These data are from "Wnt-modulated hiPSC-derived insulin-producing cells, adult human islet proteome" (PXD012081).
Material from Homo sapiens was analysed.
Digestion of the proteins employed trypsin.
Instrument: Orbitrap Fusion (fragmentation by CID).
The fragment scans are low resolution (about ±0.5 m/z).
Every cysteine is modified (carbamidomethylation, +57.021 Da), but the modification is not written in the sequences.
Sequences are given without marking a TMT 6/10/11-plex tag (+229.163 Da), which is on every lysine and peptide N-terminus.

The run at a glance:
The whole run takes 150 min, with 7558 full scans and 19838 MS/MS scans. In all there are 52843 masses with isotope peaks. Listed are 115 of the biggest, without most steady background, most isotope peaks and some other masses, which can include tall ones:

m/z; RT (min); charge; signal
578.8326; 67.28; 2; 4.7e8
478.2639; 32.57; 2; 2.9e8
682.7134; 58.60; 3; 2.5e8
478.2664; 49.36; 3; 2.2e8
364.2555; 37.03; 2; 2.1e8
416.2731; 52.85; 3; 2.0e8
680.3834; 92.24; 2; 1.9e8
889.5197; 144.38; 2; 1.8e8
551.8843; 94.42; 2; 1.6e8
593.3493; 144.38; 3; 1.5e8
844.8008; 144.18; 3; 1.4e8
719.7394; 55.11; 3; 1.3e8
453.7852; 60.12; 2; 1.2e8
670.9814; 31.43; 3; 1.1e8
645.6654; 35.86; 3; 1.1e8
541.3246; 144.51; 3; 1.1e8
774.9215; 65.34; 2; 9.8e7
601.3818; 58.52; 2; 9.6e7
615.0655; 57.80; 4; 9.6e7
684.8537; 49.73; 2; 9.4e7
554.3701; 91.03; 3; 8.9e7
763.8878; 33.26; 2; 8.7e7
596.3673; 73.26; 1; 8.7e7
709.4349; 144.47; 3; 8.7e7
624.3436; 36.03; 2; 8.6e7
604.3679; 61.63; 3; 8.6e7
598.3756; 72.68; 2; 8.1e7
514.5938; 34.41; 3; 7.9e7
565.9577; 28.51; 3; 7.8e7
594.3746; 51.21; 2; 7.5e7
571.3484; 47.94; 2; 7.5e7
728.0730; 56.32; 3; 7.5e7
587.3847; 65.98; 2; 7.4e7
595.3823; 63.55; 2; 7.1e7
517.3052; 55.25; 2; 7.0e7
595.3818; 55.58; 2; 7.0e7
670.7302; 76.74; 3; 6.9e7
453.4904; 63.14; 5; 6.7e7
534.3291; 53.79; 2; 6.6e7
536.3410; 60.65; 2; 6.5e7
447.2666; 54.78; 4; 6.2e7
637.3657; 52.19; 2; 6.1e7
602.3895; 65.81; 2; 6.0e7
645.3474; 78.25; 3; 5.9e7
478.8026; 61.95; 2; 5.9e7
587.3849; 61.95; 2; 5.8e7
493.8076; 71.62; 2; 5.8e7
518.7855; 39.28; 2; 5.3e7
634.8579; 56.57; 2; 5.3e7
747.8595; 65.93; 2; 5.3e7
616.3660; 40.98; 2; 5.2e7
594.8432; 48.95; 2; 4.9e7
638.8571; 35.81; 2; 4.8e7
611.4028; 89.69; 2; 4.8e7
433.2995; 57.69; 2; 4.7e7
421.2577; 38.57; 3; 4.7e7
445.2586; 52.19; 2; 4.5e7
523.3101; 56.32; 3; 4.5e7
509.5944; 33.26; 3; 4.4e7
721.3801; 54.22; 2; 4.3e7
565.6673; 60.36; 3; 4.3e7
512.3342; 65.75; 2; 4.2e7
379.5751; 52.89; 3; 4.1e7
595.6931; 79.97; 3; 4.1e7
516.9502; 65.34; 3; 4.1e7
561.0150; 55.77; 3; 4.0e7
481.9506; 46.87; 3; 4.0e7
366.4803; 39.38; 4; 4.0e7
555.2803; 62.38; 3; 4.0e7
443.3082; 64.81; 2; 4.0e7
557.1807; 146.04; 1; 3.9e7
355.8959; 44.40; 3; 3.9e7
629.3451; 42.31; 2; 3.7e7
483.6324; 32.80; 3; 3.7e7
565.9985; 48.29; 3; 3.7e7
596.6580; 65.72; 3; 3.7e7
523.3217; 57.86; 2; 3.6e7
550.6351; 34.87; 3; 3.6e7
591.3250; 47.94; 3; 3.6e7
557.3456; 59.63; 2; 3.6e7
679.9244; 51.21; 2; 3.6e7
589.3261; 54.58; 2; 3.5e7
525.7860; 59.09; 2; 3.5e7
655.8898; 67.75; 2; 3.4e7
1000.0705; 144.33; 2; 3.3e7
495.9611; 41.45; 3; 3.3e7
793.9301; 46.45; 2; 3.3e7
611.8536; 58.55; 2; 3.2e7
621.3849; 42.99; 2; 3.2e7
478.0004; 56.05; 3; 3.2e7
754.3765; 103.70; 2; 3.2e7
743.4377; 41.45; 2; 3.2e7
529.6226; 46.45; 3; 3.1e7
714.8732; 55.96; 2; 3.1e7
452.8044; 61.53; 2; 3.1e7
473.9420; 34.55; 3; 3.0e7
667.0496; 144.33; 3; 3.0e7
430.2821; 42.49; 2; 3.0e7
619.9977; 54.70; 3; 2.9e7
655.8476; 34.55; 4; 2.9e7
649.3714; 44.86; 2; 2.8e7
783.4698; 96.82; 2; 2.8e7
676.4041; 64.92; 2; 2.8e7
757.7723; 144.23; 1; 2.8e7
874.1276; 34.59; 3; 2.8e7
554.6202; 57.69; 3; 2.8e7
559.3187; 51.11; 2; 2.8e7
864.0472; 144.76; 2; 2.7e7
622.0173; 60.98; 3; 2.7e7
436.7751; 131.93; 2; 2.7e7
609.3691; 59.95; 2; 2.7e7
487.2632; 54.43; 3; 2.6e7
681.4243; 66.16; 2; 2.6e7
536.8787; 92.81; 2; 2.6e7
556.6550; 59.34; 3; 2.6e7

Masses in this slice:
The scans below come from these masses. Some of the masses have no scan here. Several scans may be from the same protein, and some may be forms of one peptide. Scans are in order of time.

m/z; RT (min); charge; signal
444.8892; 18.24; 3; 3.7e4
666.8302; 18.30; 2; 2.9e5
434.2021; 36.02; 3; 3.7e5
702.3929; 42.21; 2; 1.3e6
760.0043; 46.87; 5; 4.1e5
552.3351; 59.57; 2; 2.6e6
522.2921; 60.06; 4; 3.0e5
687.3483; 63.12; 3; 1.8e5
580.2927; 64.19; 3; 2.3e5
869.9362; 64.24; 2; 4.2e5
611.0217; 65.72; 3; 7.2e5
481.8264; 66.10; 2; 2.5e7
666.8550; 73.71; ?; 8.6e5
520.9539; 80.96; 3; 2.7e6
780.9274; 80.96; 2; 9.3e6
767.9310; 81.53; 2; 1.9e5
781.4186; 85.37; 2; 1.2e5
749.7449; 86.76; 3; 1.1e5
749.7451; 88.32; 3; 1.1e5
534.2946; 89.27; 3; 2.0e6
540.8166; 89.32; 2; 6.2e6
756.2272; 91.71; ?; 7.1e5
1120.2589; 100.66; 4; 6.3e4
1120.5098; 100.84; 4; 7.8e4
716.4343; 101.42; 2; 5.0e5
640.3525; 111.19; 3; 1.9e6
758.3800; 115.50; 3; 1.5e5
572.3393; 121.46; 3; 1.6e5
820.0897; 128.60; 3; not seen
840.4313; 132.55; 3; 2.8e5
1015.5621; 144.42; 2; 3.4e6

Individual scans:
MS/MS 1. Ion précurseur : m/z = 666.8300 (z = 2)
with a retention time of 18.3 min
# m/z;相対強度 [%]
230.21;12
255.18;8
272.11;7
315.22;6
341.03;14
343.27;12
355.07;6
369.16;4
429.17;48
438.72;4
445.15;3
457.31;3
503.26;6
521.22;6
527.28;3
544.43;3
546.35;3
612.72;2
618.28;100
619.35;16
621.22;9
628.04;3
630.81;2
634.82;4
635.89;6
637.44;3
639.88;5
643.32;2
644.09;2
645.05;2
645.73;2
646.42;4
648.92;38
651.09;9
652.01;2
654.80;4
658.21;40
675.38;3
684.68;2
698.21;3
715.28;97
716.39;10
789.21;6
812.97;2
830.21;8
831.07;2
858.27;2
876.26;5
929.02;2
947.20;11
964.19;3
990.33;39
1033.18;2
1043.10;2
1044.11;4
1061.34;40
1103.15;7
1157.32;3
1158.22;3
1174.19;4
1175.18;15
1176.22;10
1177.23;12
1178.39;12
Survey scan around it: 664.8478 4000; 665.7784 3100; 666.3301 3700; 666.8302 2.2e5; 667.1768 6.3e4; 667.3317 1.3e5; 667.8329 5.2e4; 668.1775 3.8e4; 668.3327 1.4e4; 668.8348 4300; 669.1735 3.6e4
Top candidate: ICDGNSANPR, probability 0.99
Identified fragments:
* 272.11 = y2
* 457.31 = y4
* 715.28 = y7
* 830.21 = y8
* 990.33 = y9
* 343.27 = b1
* 503.26 = b2
* 618.28 = b3
* 675.38 = b4
* 789.21 = b5
* 876.26 = b6
* 1061.34 = b8
* 369.16 = y3-NH3
* 527.28 = y5-NH3
* 698.21 = y7-NH3
* 858.27 = b6-H2O
* 315.22 = a1
* 619.35 = b3 iso1
* 716.39 = y7 iso1
* 831.07 = y8 iso1

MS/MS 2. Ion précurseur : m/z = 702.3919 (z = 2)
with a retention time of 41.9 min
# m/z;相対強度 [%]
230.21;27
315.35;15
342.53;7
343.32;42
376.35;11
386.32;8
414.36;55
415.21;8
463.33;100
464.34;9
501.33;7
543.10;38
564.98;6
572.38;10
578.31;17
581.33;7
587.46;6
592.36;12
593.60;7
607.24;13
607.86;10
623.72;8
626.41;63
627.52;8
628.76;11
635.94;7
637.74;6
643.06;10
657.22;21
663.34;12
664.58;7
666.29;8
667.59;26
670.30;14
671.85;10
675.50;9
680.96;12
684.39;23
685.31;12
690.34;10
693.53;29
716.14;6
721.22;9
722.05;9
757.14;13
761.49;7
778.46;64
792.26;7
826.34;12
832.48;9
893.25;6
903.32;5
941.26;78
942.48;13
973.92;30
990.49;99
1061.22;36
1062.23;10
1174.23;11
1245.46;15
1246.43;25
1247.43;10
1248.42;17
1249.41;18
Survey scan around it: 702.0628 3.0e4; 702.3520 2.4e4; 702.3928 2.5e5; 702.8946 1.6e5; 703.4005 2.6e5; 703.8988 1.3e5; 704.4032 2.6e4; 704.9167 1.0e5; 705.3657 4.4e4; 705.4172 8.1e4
Top candidate: LAPDAEDSK, probability 0.99
Identified fragments:
* 376.35 = y1
* 463.33 = y2
* 578.31 = y3
* 778.46 = y5
* 990.49 = y7
* 343.32 = b1
* 414.36 = b2
* 626.41 = b4
* 826.34 = b6
* 690.34 = y4-NH3
* 761.49 = y5-NH3
* 315.35 = a1
* 386.32 = a2
* 693.53 = prec-H2O(2+)
* 415.21 = b2 iso1
* 464.34 = y2 iso1
* 627.52 = b4 iso1

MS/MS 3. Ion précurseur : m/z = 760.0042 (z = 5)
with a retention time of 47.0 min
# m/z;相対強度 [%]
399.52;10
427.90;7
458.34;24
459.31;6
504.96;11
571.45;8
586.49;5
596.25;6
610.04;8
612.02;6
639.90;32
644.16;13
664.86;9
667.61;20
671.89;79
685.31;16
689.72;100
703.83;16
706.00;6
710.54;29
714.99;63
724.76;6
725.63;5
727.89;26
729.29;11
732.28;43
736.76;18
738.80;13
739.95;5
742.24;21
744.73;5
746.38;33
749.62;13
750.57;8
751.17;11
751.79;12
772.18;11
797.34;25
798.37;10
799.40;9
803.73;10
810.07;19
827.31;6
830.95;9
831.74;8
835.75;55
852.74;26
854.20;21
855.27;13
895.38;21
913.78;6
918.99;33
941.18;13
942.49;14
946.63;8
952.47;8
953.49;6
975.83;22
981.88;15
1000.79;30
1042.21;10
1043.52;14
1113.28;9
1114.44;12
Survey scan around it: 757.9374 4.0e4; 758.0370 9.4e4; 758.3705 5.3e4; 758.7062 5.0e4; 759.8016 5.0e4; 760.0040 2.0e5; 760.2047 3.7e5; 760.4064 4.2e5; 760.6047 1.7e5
Top candidate: GPPRPRPAPAVGEAEDKENQQATSGPNQPSVR, probability 0.90
Identified fragments:
* 458.34 = y4
* 586.49 = y5
* 797.34 = y7
* 854.20 = y8
* 427.90 = y8(2+)
* 685.31 = y13(2+)
* 738.80 = y18(3+)
* 895.38 = b21(3+)
* 918.99 = b22(3+)
* 459.31 = y4 iso1
* 798.37 = y7 iso1
* 855.27 = y8 iso1

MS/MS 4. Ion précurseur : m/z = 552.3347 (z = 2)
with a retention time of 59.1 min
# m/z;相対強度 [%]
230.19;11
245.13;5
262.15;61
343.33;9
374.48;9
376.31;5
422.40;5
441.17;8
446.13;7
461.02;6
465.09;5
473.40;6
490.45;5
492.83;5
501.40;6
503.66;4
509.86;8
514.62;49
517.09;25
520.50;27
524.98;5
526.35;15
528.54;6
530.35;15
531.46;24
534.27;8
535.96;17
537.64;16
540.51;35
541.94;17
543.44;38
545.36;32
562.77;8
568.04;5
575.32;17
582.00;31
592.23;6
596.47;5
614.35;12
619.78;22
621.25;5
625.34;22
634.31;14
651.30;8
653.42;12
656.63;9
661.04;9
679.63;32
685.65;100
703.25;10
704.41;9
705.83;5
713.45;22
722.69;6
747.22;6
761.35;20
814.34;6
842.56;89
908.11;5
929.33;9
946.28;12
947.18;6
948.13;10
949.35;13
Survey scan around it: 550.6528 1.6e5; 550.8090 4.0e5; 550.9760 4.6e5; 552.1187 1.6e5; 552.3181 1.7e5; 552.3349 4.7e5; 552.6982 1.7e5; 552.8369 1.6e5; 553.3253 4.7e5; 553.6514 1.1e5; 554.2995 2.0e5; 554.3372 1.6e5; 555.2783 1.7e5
Top candidate: LGTLVESR, probability 0.99
Identified fragments:
* 262.15 = y2
* 490.45 = y4
* 761.35 = y7
* 343.33 = b1
* 501.40 = b3
* 614.35 = b4
* 713.45 = b5
* 842.56 = b6
* 245.13 = y2-NH3
* 596.47 = b4-H2O
* 473.40 = a3
* 543.44 = prec-H2O(2+)

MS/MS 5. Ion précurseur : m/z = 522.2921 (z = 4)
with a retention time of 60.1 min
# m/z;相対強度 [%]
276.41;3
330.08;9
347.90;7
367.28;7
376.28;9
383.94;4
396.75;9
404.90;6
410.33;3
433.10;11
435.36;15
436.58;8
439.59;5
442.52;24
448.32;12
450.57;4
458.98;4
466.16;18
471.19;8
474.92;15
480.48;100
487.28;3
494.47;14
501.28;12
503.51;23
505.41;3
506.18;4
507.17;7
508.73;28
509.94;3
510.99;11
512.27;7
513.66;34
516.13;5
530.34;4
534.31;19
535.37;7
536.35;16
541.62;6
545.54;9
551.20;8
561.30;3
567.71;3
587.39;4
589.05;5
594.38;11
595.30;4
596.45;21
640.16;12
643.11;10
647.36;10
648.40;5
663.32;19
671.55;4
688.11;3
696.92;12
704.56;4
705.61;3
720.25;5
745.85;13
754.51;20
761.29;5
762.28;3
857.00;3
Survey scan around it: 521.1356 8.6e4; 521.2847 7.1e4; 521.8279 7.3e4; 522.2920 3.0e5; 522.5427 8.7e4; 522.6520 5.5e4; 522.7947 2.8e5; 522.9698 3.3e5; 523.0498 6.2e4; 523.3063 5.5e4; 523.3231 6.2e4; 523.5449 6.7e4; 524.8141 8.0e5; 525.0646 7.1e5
Top candidate: HVLDNSGEWSVTKR, probability 0.99
Identified fragments:
* 596.45 = y8(2+)
* 640.16 = y9(2+)
* 696.92 = y10(2+)
* 754.51 = y11(2+)
* 367.28 = b1
* 466.16 = b2
* 448.32 = b2-H2O or b6(2+)
* 503.51 = y6(2+) or y11(3+)

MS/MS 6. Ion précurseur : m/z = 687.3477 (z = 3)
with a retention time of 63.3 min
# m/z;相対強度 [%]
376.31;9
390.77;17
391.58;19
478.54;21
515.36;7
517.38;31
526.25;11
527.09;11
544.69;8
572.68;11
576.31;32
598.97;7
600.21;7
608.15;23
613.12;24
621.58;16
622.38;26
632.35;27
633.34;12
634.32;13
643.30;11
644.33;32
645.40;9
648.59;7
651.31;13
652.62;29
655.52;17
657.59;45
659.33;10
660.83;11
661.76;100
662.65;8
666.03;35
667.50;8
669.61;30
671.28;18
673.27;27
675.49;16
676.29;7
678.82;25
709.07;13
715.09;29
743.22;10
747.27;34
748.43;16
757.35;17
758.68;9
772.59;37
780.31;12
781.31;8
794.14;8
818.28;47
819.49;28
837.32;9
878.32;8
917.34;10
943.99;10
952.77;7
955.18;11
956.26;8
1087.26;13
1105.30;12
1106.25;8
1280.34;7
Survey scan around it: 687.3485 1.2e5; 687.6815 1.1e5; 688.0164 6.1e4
Top candidate: ATIELCSTHAN(+0.98)DASALR, probability 0.98
Identified fragments:
* 517.38 = y5
* 632.35 = y6
* 747.27 = y7
* 818.28 = y8
* 478.54 = y9(2+)
* 572.68 = y11(2+)
* 652.62 = y12(2+)
* 709.07 = y13(2+)
* 515.36 = b3
* 644.33 = b4
* 757.35 = b5
* 917.34 = b6
* 657.59 = b10(2+)
* 715.09 = b11(2+)
* 772.59 = b12(2+)
* 633.34 = y6 iso1
* 645.40 = b4 iso1
* 748.43 = y7 iso1

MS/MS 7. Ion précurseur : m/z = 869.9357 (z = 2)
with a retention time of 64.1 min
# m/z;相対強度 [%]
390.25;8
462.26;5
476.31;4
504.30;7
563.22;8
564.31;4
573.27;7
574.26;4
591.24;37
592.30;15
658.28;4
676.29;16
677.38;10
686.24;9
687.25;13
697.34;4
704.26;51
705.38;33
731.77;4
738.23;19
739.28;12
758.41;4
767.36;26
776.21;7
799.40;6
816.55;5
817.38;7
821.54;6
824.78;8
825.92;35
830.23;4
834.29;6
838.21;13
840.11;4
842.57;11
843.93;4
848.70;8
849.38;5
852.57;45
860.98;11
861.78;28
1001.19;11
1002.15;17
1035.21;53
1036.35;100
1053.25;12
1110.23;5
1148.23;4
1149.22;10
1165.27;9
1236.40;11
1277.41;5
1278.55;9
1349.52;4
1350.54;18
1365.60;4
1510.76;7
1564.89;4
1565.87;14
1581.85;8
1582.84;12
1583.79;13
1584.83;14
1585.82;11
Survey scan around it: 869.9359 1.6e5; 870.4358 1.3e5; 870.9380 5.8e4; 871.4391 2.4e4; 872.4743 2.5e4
Top candidate: CNSIPAEYISAER, probability 0.99
Identified fragments:
* 462.26 = y4
* 738.23 = y6
* 1035.21 = y9
* 1349.52 = y12
* 390.25 = b1
* 504.30 = b2
* 591.24 = b3
* 704.26 = b4
* 1001.19 = b7
* 1277.41 = b9
* 1564.89 = b12
* 849.38 = y7-H2O
* 573.27 = b3-H2O
* 686.24 = b4-H2O
* 687.25 = b4-NH3
* 476.31 = a2
* 563.22 = a3
* 676.29 = a4
* 860.98 = prec-H2O(2+)
* 592.30 = b3 iso1
* 739.28 = y6 iso1

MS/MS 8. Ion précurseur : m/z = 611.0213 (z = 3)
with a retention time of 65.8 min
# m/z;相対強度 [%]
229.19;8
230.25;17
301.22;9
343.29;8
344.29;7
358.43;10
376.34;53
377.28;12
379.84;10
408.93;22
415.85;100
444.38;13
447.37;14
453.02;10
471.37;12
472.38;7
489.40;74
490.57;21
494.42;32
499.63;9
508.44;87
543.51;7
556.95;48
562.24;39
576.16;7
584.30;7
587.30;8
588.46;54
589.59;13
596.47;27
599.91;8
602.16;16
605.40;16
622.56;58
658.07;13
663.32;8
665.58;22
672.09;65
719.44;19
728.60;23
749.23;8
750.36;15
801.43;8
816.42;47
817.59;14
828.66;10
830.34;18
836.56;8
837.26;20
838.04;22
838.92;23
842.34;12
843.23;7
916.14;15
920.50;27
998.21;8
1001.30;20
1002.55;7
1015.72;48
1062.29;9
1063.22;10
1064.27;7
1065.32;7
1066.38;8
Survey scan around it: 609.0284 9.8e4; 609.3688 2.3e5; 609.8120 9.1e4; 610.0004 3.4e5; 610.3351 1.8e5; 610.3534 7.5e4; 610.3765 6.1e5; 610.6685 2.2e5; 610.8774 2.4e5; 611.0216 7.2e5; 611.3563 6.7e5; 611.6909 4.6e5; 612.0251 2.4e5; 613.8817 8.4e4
Top candidate: LRSEDGQPMVLK, probability 0.99
Identified fragments:
* 376.34 = y1
* 489.40 = y2
* 588.46 = y3
* 719.44 = y4
* 816.42 = y5
* 408.93 = y5(2+)
* 343.29 = b1
* 358.43 = b4(2+)
* 830.34 = b5
* 415.85 = b5(2+)
* 444.38 = b6(2+)
* 1015.72 = b7
* 508.44 = b7(2+)
* 556.95 = b8(2+)
* 622.56 = b9(2+)
* 672.09 = b10(2+)
* 728.60 = b11(2+)
* 471.37 = a2 or y2-H2O
* 605.40 = prec-H2O(3+)
* 377.28 = y1 iso1
* 490.57 = y2 iso1
* 589.59 = y3 iso1
* 817.59 = y5 iso1

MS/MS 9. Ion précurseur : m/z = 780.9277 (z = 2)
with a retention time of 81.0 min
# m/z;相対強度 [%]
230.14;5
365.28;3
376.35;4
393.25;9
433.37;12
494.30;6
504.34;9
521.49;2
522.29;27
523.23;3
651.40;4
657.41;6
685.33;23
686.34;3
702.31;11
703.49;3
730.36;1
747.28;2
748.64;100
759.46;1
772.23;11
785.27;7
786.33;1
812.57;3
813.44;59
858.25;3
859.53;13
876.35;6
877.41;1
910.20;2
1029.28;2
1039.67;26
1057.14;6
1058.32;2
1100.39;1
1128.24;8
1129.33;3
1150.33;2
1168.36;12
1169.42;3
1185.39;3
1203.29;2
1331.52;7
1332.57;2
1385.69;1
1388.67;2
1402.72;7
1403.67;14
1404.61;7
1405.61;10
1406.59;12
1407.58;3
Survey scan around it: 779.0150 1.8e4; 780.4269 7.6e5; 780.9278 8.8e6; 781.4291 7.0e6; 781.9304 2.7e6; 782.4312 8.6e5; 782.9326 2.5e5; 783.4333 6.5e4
Top candidate: YEYQPFAGK, probability 0.99
Identified fragments:
* 376.35 = y1
* 433.37 = y2
* 651.40 = y4
* 748.64 = y5
* 876.35 = y6
* 1039.67 = y7
* 393.25 = b1
* 522.29 = b2
* 685.33 = b3
* 813.44 = b4
* 1185.39 = b8
* 859.53 = y6-NH3
* 365.28 = a1
* 494.30 = a2
* 657.41 = a3
* 504.34 = y3 or b2-H2O
* 1168.36 = y8 or b8-NH3
* 772.23 = prec-H2O(2+)
* 523.23 = b2 iso1
* 686.34 = b3 iso1
* 877.41 = y6 iso1

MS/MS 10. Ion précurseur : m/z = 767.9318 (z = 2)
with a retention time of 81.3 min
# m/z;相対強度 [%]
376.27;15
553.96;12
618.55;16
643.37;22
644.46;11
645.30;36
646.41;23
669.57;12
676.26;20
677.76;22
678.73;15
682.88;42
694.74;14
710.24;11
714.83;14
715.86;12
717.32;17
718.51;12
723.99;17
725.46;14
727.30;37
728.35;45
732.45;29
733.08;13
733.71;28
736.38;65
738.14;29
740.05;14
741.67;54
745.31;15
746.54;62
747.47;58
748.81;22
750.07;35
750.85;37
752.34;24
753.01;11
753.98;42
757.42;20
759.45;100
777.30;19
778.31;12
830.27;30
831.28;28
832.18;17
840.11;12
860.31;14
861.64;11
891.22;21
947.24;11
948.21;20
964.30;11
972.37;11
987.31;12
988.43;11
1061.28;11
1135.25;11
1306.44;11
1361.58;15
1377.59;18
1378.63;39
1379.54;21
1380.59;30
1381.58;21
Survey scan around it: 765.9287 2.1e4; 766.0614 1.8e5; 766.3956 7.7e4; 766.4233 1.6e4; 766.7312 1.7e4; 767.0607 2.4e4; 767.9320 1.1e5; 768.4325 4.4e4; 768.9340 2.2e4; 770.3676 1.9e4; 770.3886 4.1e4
Top candidate: GNFQTIGLSAAAR, probability 0.65 / another sequence or form, probability 0.35
Identified fragments:
* 645.30 = y7
* 676.26 = b4
* 777.30 = b5
* 778.31 = b5 iso1

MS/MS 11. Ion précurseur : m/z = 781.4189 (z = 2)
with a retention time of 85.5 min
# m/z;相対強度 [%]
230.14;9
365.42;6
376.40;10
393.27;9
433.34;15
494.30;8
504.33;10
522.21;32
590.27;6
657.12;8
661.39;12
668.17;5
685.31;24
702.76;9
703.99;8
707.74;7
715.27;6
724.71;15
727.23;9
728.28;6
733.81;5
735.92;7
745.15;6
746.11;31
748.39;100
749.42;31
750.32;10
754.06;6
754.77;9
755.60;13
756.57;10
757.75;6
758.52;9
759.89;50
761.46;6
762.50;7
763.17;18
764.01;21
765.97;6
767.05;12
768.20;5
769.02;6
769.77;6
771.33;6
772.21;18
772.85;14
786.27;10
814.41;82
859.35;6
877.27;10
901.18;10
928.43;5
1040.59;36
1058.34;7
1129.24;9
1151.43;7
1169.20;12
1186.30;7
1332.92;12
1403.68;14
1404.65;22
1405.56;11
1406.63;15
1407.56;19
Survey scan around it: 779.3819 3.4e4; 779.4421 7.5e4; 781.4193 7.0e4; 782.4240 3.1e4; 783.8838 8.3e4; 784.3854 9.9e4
Against scan 9, this peptide measures about 0.98 Da heavier. Recurring here: scan 9's b1, b2, b3, y1, y2 and y5.
Top candidate: YEYQ(+0.98)PFAGK, probability 0.99
Identified fragments:
* 376.40 = y1
* 433.34 = y2
* 504.33 = y3
* 748.39 = y5
* 877.27 = y6
* 1040.59 = y7
* 393.27 = b1
* 522.21 = b2
* 685.31 = b3
* 814.41 = b4
* 1058.34 = b6
* 1151.43 = y8-H2O
* 494.30 = a2
* 772.21 = prec-H2O(2+)
* 749.42 = y5 iso1

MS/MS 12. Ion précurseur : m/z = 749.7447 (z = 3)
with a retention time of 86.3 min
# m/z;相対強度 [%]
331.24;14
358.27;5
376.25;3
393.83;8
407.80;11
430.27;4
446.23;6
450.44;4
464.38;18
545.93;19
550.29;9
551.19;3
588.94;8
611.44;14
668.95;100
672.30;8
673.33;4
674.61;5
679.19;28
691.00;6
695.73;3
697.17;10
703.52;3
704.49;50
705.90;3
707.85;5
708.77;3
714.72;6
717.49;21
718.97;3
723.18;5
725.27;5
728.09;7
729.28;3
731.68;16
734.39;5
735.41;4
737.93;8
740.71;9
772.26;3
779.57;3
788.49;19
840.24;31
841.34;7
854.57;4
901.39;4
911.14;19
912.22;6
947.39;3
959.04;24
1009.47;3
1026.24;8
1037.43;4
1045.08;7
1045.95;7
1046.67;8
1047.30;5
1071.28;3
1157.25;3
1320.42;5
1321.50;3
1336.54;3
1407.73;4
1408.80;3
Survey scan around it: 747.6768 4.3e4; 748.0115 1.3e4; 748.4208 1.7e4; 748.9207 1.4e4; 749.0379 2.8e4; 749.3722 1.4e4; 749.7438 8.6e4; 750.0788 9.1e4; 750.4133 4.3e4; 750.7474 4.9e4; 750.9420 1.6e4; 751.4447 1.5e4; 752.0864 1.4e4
Top candidate: KQVIYMDAPAPEN(+0.98)GVR, probability 0.99
Identified fragments:
* 331.24 = y3
* 446.23 = y4
* 672.30 = y6
* 840.24 = y8
* 911.14 = y9
* 1026.24 = y10
* 1157.25 = y11
* 1320.42 = y12
* 717.49 = y13(2+)
* 358.27 = b2(2+)
* 407.80 = b3(2+)
* 464.38 = b4(2+)
* 545.93 = b5(2+)
* 611.44 = b6(2+)
* 1336.54 = b7
* 668.95 = b7(2+)
* 1407.73 = b8
* 704.49 = b8(2+)
* 788.49 = b10(2+)
* 901.39 = b12(2+)
* 959.04 = b13(2+)
* 725.27 = y7-H2O
* 697.17 = b2-H2O
* 673.33 = y6 iso1
* 841.34 = y8 iso1
* 912.22 = y9 iso1
* 1321.50 = y12 iso1
* 1408.80 = b8 iso1

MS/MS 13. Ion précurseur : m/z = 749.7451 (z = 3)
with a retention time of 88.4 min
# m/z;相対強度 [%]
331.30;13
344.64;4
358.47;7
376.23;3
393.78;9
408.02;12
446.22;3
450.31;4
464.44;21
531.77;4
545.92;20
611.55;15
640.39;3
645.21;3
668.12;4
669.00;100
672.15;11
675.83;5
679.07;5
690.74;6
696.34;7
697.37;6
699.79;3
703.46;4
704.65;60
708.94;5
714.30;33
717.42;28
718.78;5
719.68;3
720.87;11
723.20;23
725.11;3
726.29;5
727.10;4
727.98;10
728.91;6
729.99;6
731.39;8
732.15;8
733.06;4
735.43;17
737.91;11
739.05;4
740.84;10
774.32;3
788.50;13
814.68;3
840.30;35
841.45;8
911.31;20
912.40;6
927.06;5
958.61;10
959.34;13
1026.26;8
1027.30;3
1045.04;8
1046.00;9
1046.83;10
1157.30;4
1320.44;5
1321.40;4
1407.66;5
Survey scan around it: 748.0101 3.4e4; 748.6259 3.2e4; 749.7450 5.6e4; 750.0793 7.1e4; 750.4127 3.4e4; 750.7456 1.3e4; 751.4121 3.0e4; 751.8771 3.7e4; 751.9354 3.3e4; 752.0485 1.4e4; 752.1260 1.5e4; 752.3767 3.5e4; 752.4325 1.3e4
Same precursor as scan 12, but 2 min later. The peaks in common include scan 12's y4, y6, y8, y9, y10, y11, y12 and y13(2+).
Top candidate: KQVIYMDAPAPEN(+0.98)GVR, probability 0.98
Identified fragments:
* 331.30 = y3
* 446.22 = y4
* 672.15 = y6
* 840.30 = y8
* 911.31 = y9
* 1026.26 = y10
* 1157.30 = y11
* 1320.44 = y12
* 717.42 = y13(2+)
* 408.02 = b3(2+)
* 464.44 = b4(2+)
* 545.92 = b5(2+)
* 611.55 = b6(2+)
* 669.00 = b7(2+)
* 1407.66 = b8
* 704.65 = b8(2+)
* 788.50 = b10(2+)
* 959.34 = b13(2+)
* 726.29 = y7-NH3
* 841.45 = y8 iso1
* 912.40 = y9 iso1
* 1027.30 = y10 iso1
* 1321.40 = y12 iso1

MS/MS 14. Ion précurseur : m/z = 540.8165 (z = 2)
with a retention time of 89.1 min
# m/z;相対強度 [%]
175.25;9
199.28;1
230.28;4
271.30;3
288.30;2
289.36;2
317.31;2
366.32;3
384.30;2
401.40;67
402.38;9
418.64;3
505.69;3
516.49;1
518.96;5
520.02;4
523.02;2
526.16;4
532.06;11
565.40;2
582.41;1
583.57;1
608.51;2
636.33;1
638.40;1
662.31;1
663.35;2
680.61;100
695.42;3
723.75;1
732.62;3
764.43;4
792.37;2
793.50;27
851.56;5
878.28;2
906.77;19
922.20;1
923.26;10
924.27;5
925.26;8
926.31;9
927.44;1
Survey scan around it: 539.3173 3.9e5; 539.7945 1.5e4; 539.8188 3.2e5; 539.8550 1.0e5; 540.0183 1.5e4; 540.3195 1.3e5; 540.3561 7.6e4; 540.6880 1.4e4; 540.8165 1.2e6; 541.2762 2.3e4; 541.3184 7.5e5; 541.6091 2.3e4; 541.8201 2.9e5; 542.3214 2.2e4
Top candidate: STFDLLR, probability 0.99
Identified fragments:
* 175.25 = y1
* 288.30 = y2
* 401.40 = y3
* 764.43 = y6
* 317.31 = b1
* 565.40 = b3
* 680.61 = b4
* 793.50 = b5
* 906.77 = b6
* 271.30 = y2-NH3
* 384.30 = y3-NH3
* 532.06 = prec-H2O(2+)
* 402.38 = y3 iso1

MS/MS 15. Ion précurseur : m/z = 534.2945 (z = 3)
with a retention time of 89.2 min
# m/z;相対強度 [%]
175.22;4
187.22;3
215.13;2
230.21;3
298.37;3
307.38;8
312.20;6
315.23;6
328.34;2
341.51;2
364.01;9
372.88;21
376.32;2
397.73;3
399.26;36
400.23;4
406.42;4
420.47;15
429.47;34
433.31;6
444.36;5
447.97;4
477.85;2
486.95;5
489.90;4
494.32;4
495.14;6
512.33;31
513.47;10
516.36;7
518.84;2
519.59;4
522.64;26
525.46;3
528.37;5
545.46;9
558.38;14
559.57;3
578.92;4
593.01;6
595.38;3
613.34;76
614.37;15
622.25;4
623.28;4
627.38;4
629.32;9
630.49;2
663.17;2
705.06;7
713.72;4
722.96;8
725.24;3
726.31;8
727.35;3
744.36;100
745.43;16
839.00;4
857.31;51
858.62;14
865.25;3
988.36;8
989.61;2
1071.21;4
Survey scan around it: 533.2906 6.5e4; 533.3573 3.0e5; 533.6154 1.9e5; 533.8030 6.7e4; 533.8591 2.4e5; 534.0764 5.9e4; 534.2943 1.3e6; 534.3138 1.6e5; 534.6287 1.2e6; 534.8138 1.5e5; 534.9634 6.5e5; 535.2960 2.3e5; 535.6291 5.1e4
Top candidate: TLNADLMTLSHR, probability 0.99
Identified fragments:
* 175.22 = y1
* 312.20 = y2
* 399.26 = y3
* 512.33 = y4
* 613.34 = y5
* 372.88 = y6(2+)
* 486.95 = y8(2+)
* 522.64 = y9(2+)
* 444.36 = b2
* 558.38 = b3
* 629.32 = b4
* 988.36 = b7
* 545.46 = b8(2+)
* 494.32 = y4-H2O
* 595.38 = y5-H2O
* 420.47 = b6-H2O(2+) or y7-H2O(2+)
* 429.47 = y7(2+) or b6(2+)
* 726.31 = b5-H2O or y6-H2O
* 744.36 = y6 or b5
* 857.31 = y7 or b6
* 400.23 = y3 iso1
* 513.47 = y4 iso1
* 559.57 = b3 iso1
* 614.37 = y5 iso1
* 630.49 = b4 iso1

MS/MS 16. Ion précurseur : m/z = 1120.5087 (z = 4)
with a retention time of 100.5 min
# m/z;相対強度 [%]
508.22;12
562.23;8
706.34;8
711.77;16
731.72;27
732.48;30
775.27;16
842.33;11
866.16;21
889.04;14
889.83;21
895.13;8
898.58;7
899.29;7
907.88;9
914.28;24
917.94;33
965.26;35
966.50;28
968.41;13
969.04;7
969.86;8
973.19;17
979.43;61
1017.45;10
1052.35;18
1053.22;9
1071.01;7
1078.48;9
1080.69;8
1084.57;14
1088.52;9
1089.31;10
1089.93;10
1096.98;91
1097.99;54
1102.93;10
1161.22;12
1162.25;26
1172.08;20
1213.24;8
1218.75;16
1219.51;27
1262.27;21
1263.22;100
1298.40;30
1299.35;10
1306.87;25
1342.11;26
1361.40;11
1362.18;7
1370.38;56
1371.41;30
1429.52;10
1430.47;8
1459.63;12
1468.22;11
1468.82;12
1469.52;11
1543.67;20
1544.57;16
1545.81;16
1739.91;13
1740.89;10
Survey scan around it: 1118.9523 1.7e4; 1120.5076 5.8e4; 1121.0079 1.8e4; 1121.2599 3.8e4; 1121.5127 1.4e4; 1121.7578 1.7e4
Top candidate: DYPTCVSCGCNPVGSASDEPCTGPCVCKENVEGK selected as M+1, probability 0.90 / DYPTCVSCGCN(+0.98)PVGSASDEPCTGPCVCKENVEGK, probability 0.05
Either deamidation, or the instrument picked a heavier isotope.
Identified fragments (top candidate):
* 562.23 = y3
* 775.27 = y5
* 917.94 = y12(2+)
* 968.41 = y13(2+)
* 1096.98 = y15(2+)
* 1219.51 = y17(2+)
* 1298.40 = y19(2+)
* 1370.38 = y21(2+)
* 1468.22 = y23(2+)
* 979.43 = y23(3+)
* 1172.08 = y28(3+)
* 508.22 = b2
* 706.34 = b4
* 866.16 = b5
* 965.26 = b6
* 1052.35 = b7
* 1429.52 = b10
* 1543.67 = b11
* 899.29 = b14(2+)
* 1342.11 = b23-H2O(2+) or y20(2+)
* 1053.22 = b7 iso1
* 1430.47 = b10 iso1
* 1544.57 = b11 iso1

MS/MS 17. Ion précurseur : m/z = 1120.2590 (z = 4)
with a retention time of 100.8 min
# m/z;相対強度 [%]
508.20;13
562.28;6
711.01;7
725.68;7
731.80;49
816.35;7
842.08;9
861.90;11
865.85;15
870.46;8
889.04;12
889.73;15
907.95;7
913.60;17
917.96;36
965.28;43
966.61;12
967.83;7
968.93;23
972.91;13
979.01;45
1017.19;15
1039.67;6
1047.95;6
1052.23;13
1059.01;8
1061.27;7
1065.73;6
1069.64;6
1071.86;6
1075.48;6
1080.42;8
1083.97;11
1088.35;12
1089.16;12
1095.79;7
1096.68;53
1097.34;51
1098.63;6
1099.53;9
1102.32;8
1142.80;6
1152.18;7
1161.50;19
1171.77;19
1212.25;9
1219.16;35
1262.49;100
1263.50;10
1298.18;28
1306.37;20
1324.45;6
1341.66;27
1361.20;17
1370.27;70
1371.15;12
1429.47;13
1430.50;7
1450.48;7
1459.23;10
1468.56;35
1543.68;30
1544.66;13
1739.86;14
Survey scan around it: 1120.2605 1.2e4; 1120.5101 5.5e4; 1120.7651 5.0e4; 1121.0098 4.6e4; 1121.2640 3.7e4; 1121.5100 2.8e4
Top candidate: DYPTCVSCGCNPVGSASDEPCTGPCVCKENVEGK, probability 0.99
Identified fragments:
* 562.28 = y3
* 917.96 = y12(2+)
* 1097.34 = y15(2+)
* 1161.50 = y16(2+)
* 1219.16 = y17(2+)
* 1262.49 = y18(2+)
* 842.08 = y18(3+)
* 1298.18 = y19(2+)
* 865.85 = y19(3+)
* 1341.66 = y20(2+)
* 1370.27 = y21(2+)
* 1468.56 = y23(2+)
* 979.01 = y23(3+)
* 1017.19 = y24(3+)
* 1324.45 = y32(3+)
* 508.20 = b2
* 965.28 = b6
* 1052.23 = b7
* 1212.25 = b8
* 1429.47 = b10
* 1543.68 = b11
* 1739.86 = b13
* 870.46 = b13(2+)
* 1361.20 = y21-H2O(2+)
* 1459.23 = y23-H2O(2+)
* 1430.50 = b10 iso1
* 1544.66 = b11 iso1

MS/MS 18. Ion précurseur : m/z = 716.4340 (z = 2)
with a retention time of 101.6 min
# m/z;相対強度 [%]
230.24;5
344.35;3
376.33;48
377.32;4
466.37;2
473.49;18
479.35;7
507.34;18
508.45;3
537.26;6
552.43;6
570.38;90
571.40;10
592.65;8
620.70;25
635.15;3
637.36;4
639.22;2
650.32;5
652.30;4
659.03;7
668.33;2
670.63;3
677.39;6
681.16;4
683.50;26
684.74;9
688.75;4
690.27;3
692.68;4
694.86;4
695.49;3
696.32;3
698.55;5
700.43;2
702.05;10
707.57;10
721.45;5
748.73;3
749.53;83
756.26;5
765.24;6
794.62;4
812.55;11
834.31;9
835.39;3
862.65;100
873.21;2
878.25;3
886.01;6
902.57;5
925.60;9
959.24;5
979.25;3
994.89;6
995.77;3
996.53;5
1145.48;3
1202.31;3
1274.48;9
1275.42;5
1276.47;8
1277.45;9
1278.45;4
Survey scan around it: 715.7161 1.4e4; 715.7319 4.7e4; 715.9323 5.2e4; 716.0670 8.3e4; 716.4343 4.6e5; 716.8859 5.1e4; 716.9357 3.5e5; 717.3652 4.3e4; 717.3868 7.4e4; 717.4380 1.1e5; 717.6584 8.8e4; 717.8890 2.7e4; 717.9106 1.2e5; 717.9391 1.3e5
Top candidate: GGYIELPPK, probability 0.99
Identified fragments:
* 376.33 = y1
* 473.49 = y2
* 570.38 = y3
* 683.50 = y4
* 812.55 = y5
* 925.60 = y6
* 344.35 = b2
* 507.34 = b3
* 620.70 = b4
* 749.53 = b5
* 862.65 = b6
* 552.43 = y3-H2O
* 794.62 = y5-H2O
* 479.35 = a3
* 721.45 = a5
* 707.57 = prec-H2O(2+)
* 377.32 = y1 iso1
* 508.45 = b3 iso1
* 571.40 = y3 iso1

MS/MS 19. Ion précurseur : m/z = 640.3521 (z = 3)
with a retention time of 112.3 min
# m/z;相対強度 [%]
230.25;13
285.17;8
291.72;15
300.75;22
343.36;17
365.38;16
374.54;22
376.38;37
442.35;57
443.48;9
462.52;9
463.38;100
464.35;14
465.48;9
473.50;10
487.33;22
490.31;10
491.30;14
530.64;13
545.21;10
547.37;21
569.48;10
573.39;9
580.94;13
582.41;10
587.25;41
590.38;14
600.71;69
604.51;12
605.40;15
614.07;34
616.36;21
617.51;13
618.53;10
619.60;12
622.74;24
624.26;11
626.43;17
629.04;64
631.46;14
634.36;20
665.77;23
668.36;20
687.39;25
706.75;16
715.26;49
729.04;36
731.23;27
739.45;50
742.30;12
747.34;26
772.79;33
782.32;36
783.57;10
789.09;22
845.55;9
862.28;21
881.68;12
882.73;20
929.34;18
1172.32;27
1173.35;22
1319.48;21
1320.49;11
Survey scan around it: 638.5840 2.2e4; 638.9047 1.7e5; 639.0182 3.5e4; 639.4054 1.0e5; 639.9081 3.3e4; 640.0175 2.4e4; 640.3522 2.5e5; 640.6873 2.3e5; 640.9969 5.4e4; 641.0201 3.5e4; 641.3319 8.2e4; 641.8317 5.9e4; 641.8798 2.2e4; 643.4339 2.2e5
Top candidate: LVPENFQDFHSK, probability 0.99
Identified fragments:
* 376.38 = y1
* 463.38 = y2
* 300.75 = y3(2+)
* 747.34 = y4
* 862.28 = y5
* 569.48 = y7(2+)
* 626.43 = y8(2+)
* 739.45 = y10(2+)
* 789.09 = y11(2+)
* 343.36 = b1
* 442.35 = b2
* 668.36 = b4
* 782.32 = b5
* 929.34 = b6
* 587.25 = b8(2+)
* 1319.48 = b9
* 729.04 = b10(2+)
* 772.79 = b11(2+)
* 582.41 = y3-H2O
* 634.36 = prec-H2O(3+)
* 443.48 = b2 iso1
* 464.35 = y2 iso1
* 1320.49 = b9 iso1

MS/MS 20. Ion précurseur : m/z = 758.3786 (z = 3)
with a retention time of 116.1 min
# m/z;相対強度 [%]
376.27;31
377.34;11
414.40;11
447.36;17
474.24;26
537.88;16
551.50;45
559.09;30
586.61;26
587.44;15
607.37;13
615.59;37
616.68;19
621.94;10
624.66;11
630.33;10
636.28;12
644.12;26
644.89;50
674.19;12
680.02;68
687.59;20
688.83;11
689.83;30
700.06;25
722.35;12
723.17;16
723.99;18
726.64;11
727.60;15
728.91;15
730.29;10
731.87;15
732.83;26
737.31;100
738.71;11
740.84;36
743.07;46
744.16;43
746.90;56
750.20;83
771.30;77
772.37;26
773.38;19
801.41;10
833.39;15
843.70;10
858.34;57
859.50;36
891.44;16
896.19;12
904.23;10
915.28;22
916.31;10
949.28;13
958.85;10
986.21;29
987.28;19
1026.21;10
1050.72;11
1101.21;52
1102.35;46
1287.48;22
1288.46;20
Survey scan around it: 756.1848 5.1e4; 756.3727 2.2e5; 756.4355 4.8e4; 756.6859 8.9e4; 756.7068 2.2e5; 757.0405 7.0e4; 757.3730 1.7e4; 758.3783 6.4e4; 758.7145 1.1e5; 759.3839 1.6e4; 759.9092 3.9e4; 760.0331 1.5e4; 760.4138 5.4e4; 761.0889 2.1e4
Top candidate: AIDGTNNWWQSPSIQNGR, probability 0.99
Identified fragments:
* 474.24 = y4
* 674.19 = y6
* 771.30 = y7
* 858.34 = y8
* 586.61 = y10(2+)
* 680.02 = y11(2+)
* 737.31 = y12(2+)
* 801.41 = b6
* 915.28 = b7
* 1287.48 = b9
* 644.12 = b9(2+)
* 743.07 = b11-H2O(2+)
* 891.44 = b14-H2O(2+)
* 772.37 = y7 iso1
* 859.50 = y8 iso1
* 916.31 = b7 iso1
* 1288.46 = b9 iso1

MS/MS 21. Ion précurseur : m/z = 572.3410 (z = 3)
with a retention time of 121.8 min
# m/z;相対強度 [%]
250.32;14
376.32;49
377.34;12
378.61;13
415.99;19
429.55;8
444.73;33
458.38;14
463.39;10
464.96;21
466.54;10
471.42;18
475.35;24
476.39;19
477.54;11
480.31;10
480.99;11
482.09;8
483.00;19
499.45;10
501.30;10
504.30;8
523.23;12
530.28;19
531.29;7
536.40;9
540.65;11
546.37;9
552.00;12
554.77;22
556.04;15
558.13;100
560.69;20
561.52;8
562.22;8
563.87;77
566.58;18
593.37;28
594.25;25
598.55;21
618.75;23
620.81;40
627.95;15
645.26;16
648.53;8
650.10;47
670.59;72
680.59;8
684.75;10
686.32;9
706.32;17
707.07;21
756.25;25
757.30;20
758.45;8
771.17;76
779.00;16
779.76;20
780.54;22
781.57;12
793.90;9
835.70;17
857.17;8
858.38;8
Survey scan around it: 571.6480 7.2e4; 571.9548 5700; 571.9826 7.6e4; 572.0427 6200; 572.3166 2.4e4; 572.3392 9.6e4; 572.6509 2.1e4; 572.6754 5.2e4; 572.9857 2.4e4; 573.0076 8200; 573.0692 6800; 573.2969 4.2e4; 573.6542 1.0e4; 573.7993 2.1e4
Top candidate: LRYPVTPELLER, probability 0.95
Identified fragments:
* 530.28 = y4
* 499.45 = b2
* 250.32 = b2(2+)
* 858.38 = b5
* 480.31 = b6(2+)
* 593.37 = b8(2+)
* 650.10 = b9(2+)
* 771.17 = b11(2+)
* 471.42 = a2 or b6-H2O(2+)
* 566.58 = prec-H2O(3+)
* 531.29 = y4 iso1

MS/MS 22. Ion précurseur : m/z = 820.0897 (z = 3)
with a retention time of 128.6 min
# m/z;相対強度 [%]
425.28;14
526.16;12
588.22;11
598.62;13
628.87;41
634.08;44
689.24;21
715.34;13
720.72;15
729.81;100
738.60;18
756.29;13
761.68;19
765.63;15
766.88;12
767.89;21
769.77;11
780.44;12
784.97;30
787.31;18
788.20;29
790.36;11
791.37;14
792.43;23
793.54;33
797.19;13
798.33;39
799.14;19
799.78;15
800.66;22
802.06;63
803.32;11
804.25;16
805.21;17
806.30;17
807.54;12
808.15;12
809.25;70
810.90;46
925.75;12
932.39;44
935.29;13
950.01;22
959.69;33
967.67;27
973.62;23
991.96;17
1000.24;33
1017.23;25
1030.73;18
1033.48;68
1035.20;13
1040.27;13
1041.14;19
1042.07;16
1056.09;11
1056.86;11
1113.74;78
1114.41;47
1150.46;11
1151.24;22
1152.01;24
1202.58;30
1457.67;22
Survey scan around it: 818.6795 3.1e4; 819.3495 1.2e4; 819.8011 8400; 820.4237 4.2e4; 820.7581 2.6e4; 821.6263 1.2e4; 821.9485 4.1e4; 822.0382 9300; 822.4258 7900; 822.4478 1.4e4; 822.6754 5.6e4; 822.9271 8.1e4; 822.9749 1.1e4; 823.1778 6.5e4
Top candidate: DLQELGDSDKYFIEDGR, probability 0.98
Identified fragments:
* 628.87 = y8(2+)
* 729.81 = y10(2+)
* 787.31 = y11(2+)
* 715.34 = b4
* 1202.58 = b9
* 780.44 = b10(2+)
* 1114.41 = b15(2+)
* 991.96 = b13(2+) or y15-H2O(2+)

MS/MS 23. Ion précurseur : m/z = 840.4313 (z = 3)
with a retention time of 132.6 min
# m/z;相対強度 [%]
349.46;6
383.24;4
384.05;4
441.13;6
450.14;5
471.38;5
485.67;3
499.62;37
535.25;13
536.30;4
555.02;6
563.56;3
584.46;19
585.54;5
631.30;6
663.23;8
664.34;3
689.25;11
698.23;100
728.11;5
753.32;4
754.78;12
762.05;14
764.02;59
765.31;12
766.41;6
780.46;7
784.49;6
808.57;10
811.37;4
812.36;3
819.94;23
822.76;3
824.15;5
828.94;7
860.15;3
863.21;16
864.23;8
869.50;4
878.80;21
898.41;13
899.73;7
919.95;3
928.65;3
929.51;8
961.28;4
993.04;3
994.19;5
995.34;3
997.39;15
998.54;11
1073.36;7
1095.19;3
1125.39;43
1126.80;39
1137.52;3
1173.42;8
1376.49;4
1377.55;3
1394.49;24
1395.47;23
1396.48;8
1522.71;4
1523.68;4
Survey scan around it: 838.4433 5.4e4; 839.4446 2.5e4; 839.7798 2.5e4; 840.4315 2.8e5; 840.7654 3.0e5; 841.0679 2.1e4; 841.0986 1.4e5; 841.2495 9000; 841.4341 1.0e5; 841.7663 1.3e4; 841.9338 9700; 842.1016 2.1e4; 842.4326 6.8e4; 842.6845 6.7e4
Top candidate: GALILSNVQPSDTMVTQCEAR, probability 0.99
Identified fragments:
* 535.25 = y4
* 663.23 = y5
* 764.02 = y6
* 863.21 = y7
* 994.19 = y8
* 1394.49 = y12
* 698.23 = y12(2+)
* 1522.71 = y13
* 762.05 = y13(2+)
* 811.37 = y14(2+)
* 584.46 = b4
* 784.49 = b6
* 898.41 = b7
* 997.39 = b8
* 499.62 = b8(2+)
* 1125.39 = b9
* 828.94 = b14(2+)
* 878.80 = b15(2+)
* 993.04 = b17(2+)
* 1137.52 = b19(2+)
* 1376.49 = y12-H2O
* 819.94 = b14-H2O(2+)
* 869.50 = b15-H2O(2+)
* 919.95 = b16-H2O(2+)
* 689.25 = y12-NH3(2+) or y12-H2O(2+)
* 754.78 = b13-H2O(2+) or b13-NH3(2+)
* 536.30 = y4 iso1
* 585.54 = b4 iso1
* 664.34 = y5 iso1
* 864.23 = y7 iso1
* 995.34 = y8 iso1
* 998.54 = b8 iso1
* 1377.55 = y12-H2O iso1
* 1395.47 = y12 iso1
* 1523.68 = y13 iso1

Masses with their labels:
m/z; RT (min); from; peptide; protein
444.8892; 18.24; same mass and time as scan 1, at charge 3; ICDGNSANPR; LAMA1
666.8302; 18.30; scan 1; ICDGNSANPR; LAMA1
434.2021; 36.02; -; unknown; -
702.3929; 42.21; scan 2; LAPDAEDSK; LAMA1
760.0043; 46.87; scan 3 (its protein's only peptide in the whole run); GPPRPRPAPAVGEAEDKENQQATSGPNQPSVR; YBX3 (rests on one peptide)
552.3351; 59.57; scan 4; LGTLVESR; LAMA1
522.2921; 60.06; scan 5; HVLDNSGEWSVTKR; DCAKD
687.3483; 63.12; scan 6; ATIELCSTHAN(+0.98)DASALR; CSE1L
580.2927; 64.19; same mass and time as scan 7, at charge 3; CNSIPAEYISAER; PLXNA3
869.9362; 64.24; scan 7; CNSIPAEYISAER; PLXNA3
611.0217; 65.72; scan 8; LRSEDGQPMVLK; KDM3B
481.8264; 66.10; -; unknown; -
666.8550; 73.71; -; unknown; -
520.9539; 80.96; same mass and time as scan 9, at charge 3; YEYQPFAGK; WDR1
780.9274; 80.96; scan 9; YEYQPFAGK; WDR1
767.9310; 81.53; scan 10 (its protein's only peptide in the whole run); GNFQTIGLSAAAR (uncertain); ALPP (or a close relative), if the peptide is right (rests on one peptide)
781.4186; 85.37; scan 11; YEYQ(+0.98)PFAGK; WDR1
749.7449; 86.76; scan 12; KQVIYMDAPAPEN(+0.98)GVR; LAMA1
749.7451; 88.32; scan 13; KQVIYMDAPAPEN(+0.98)GVR; LAMA1
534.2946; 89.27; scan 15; TLNADLMTLSHR; LAMA1
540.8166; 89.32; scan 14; STFDLLR; LAMA1
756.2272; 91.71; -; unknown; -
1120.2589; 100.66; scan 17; DYPTCVSCGCNPVGSASDEPCTGPCVCKENVEGK; LAMA1
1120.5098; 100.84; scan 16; DYPTCVSCGCNPVGSASDEPCTGPCVCKENVEGK selected as M+1; LAMA1
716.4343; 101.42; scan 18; GGYIELPPK; LAMA1
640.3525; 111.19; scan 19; LVPENFQDFHSK; LAMA1
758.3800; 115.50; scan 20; AIDGTNNWWQSPSIQNGR; LAMA1
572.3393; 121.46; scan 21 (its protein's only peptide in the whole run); LRYPVTPELLER; PLCG2 (rests on one peptide)
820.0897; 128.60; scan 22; DLQELGDSDKYFIEDGR; L1CAM
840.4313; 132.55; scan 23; GALILSNVQPSDTMVTQCEAR; L1CAM
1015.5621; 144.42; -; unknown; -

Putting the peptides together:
- Scans 1, 2, 4, 12, 13, 14, 15, 16, 17, 18, 19 and 20: 10 peptides of Laminin subunit alpha-1 (LAMA1, P25391). These scans cover residues 68-77, 85-102, 233-244, 447-480, 640-651, 1267-1282, 2466-2472, 2494-2502, 2609-2616 and 2681-2689 of its 3075 residues.
- Scans 22 and 23: 2 peptides of Neural cell adhesion molecule L1 (L1CAM, P32004). These scans cover residues 387-407 and 559-575 of its 1257 residues.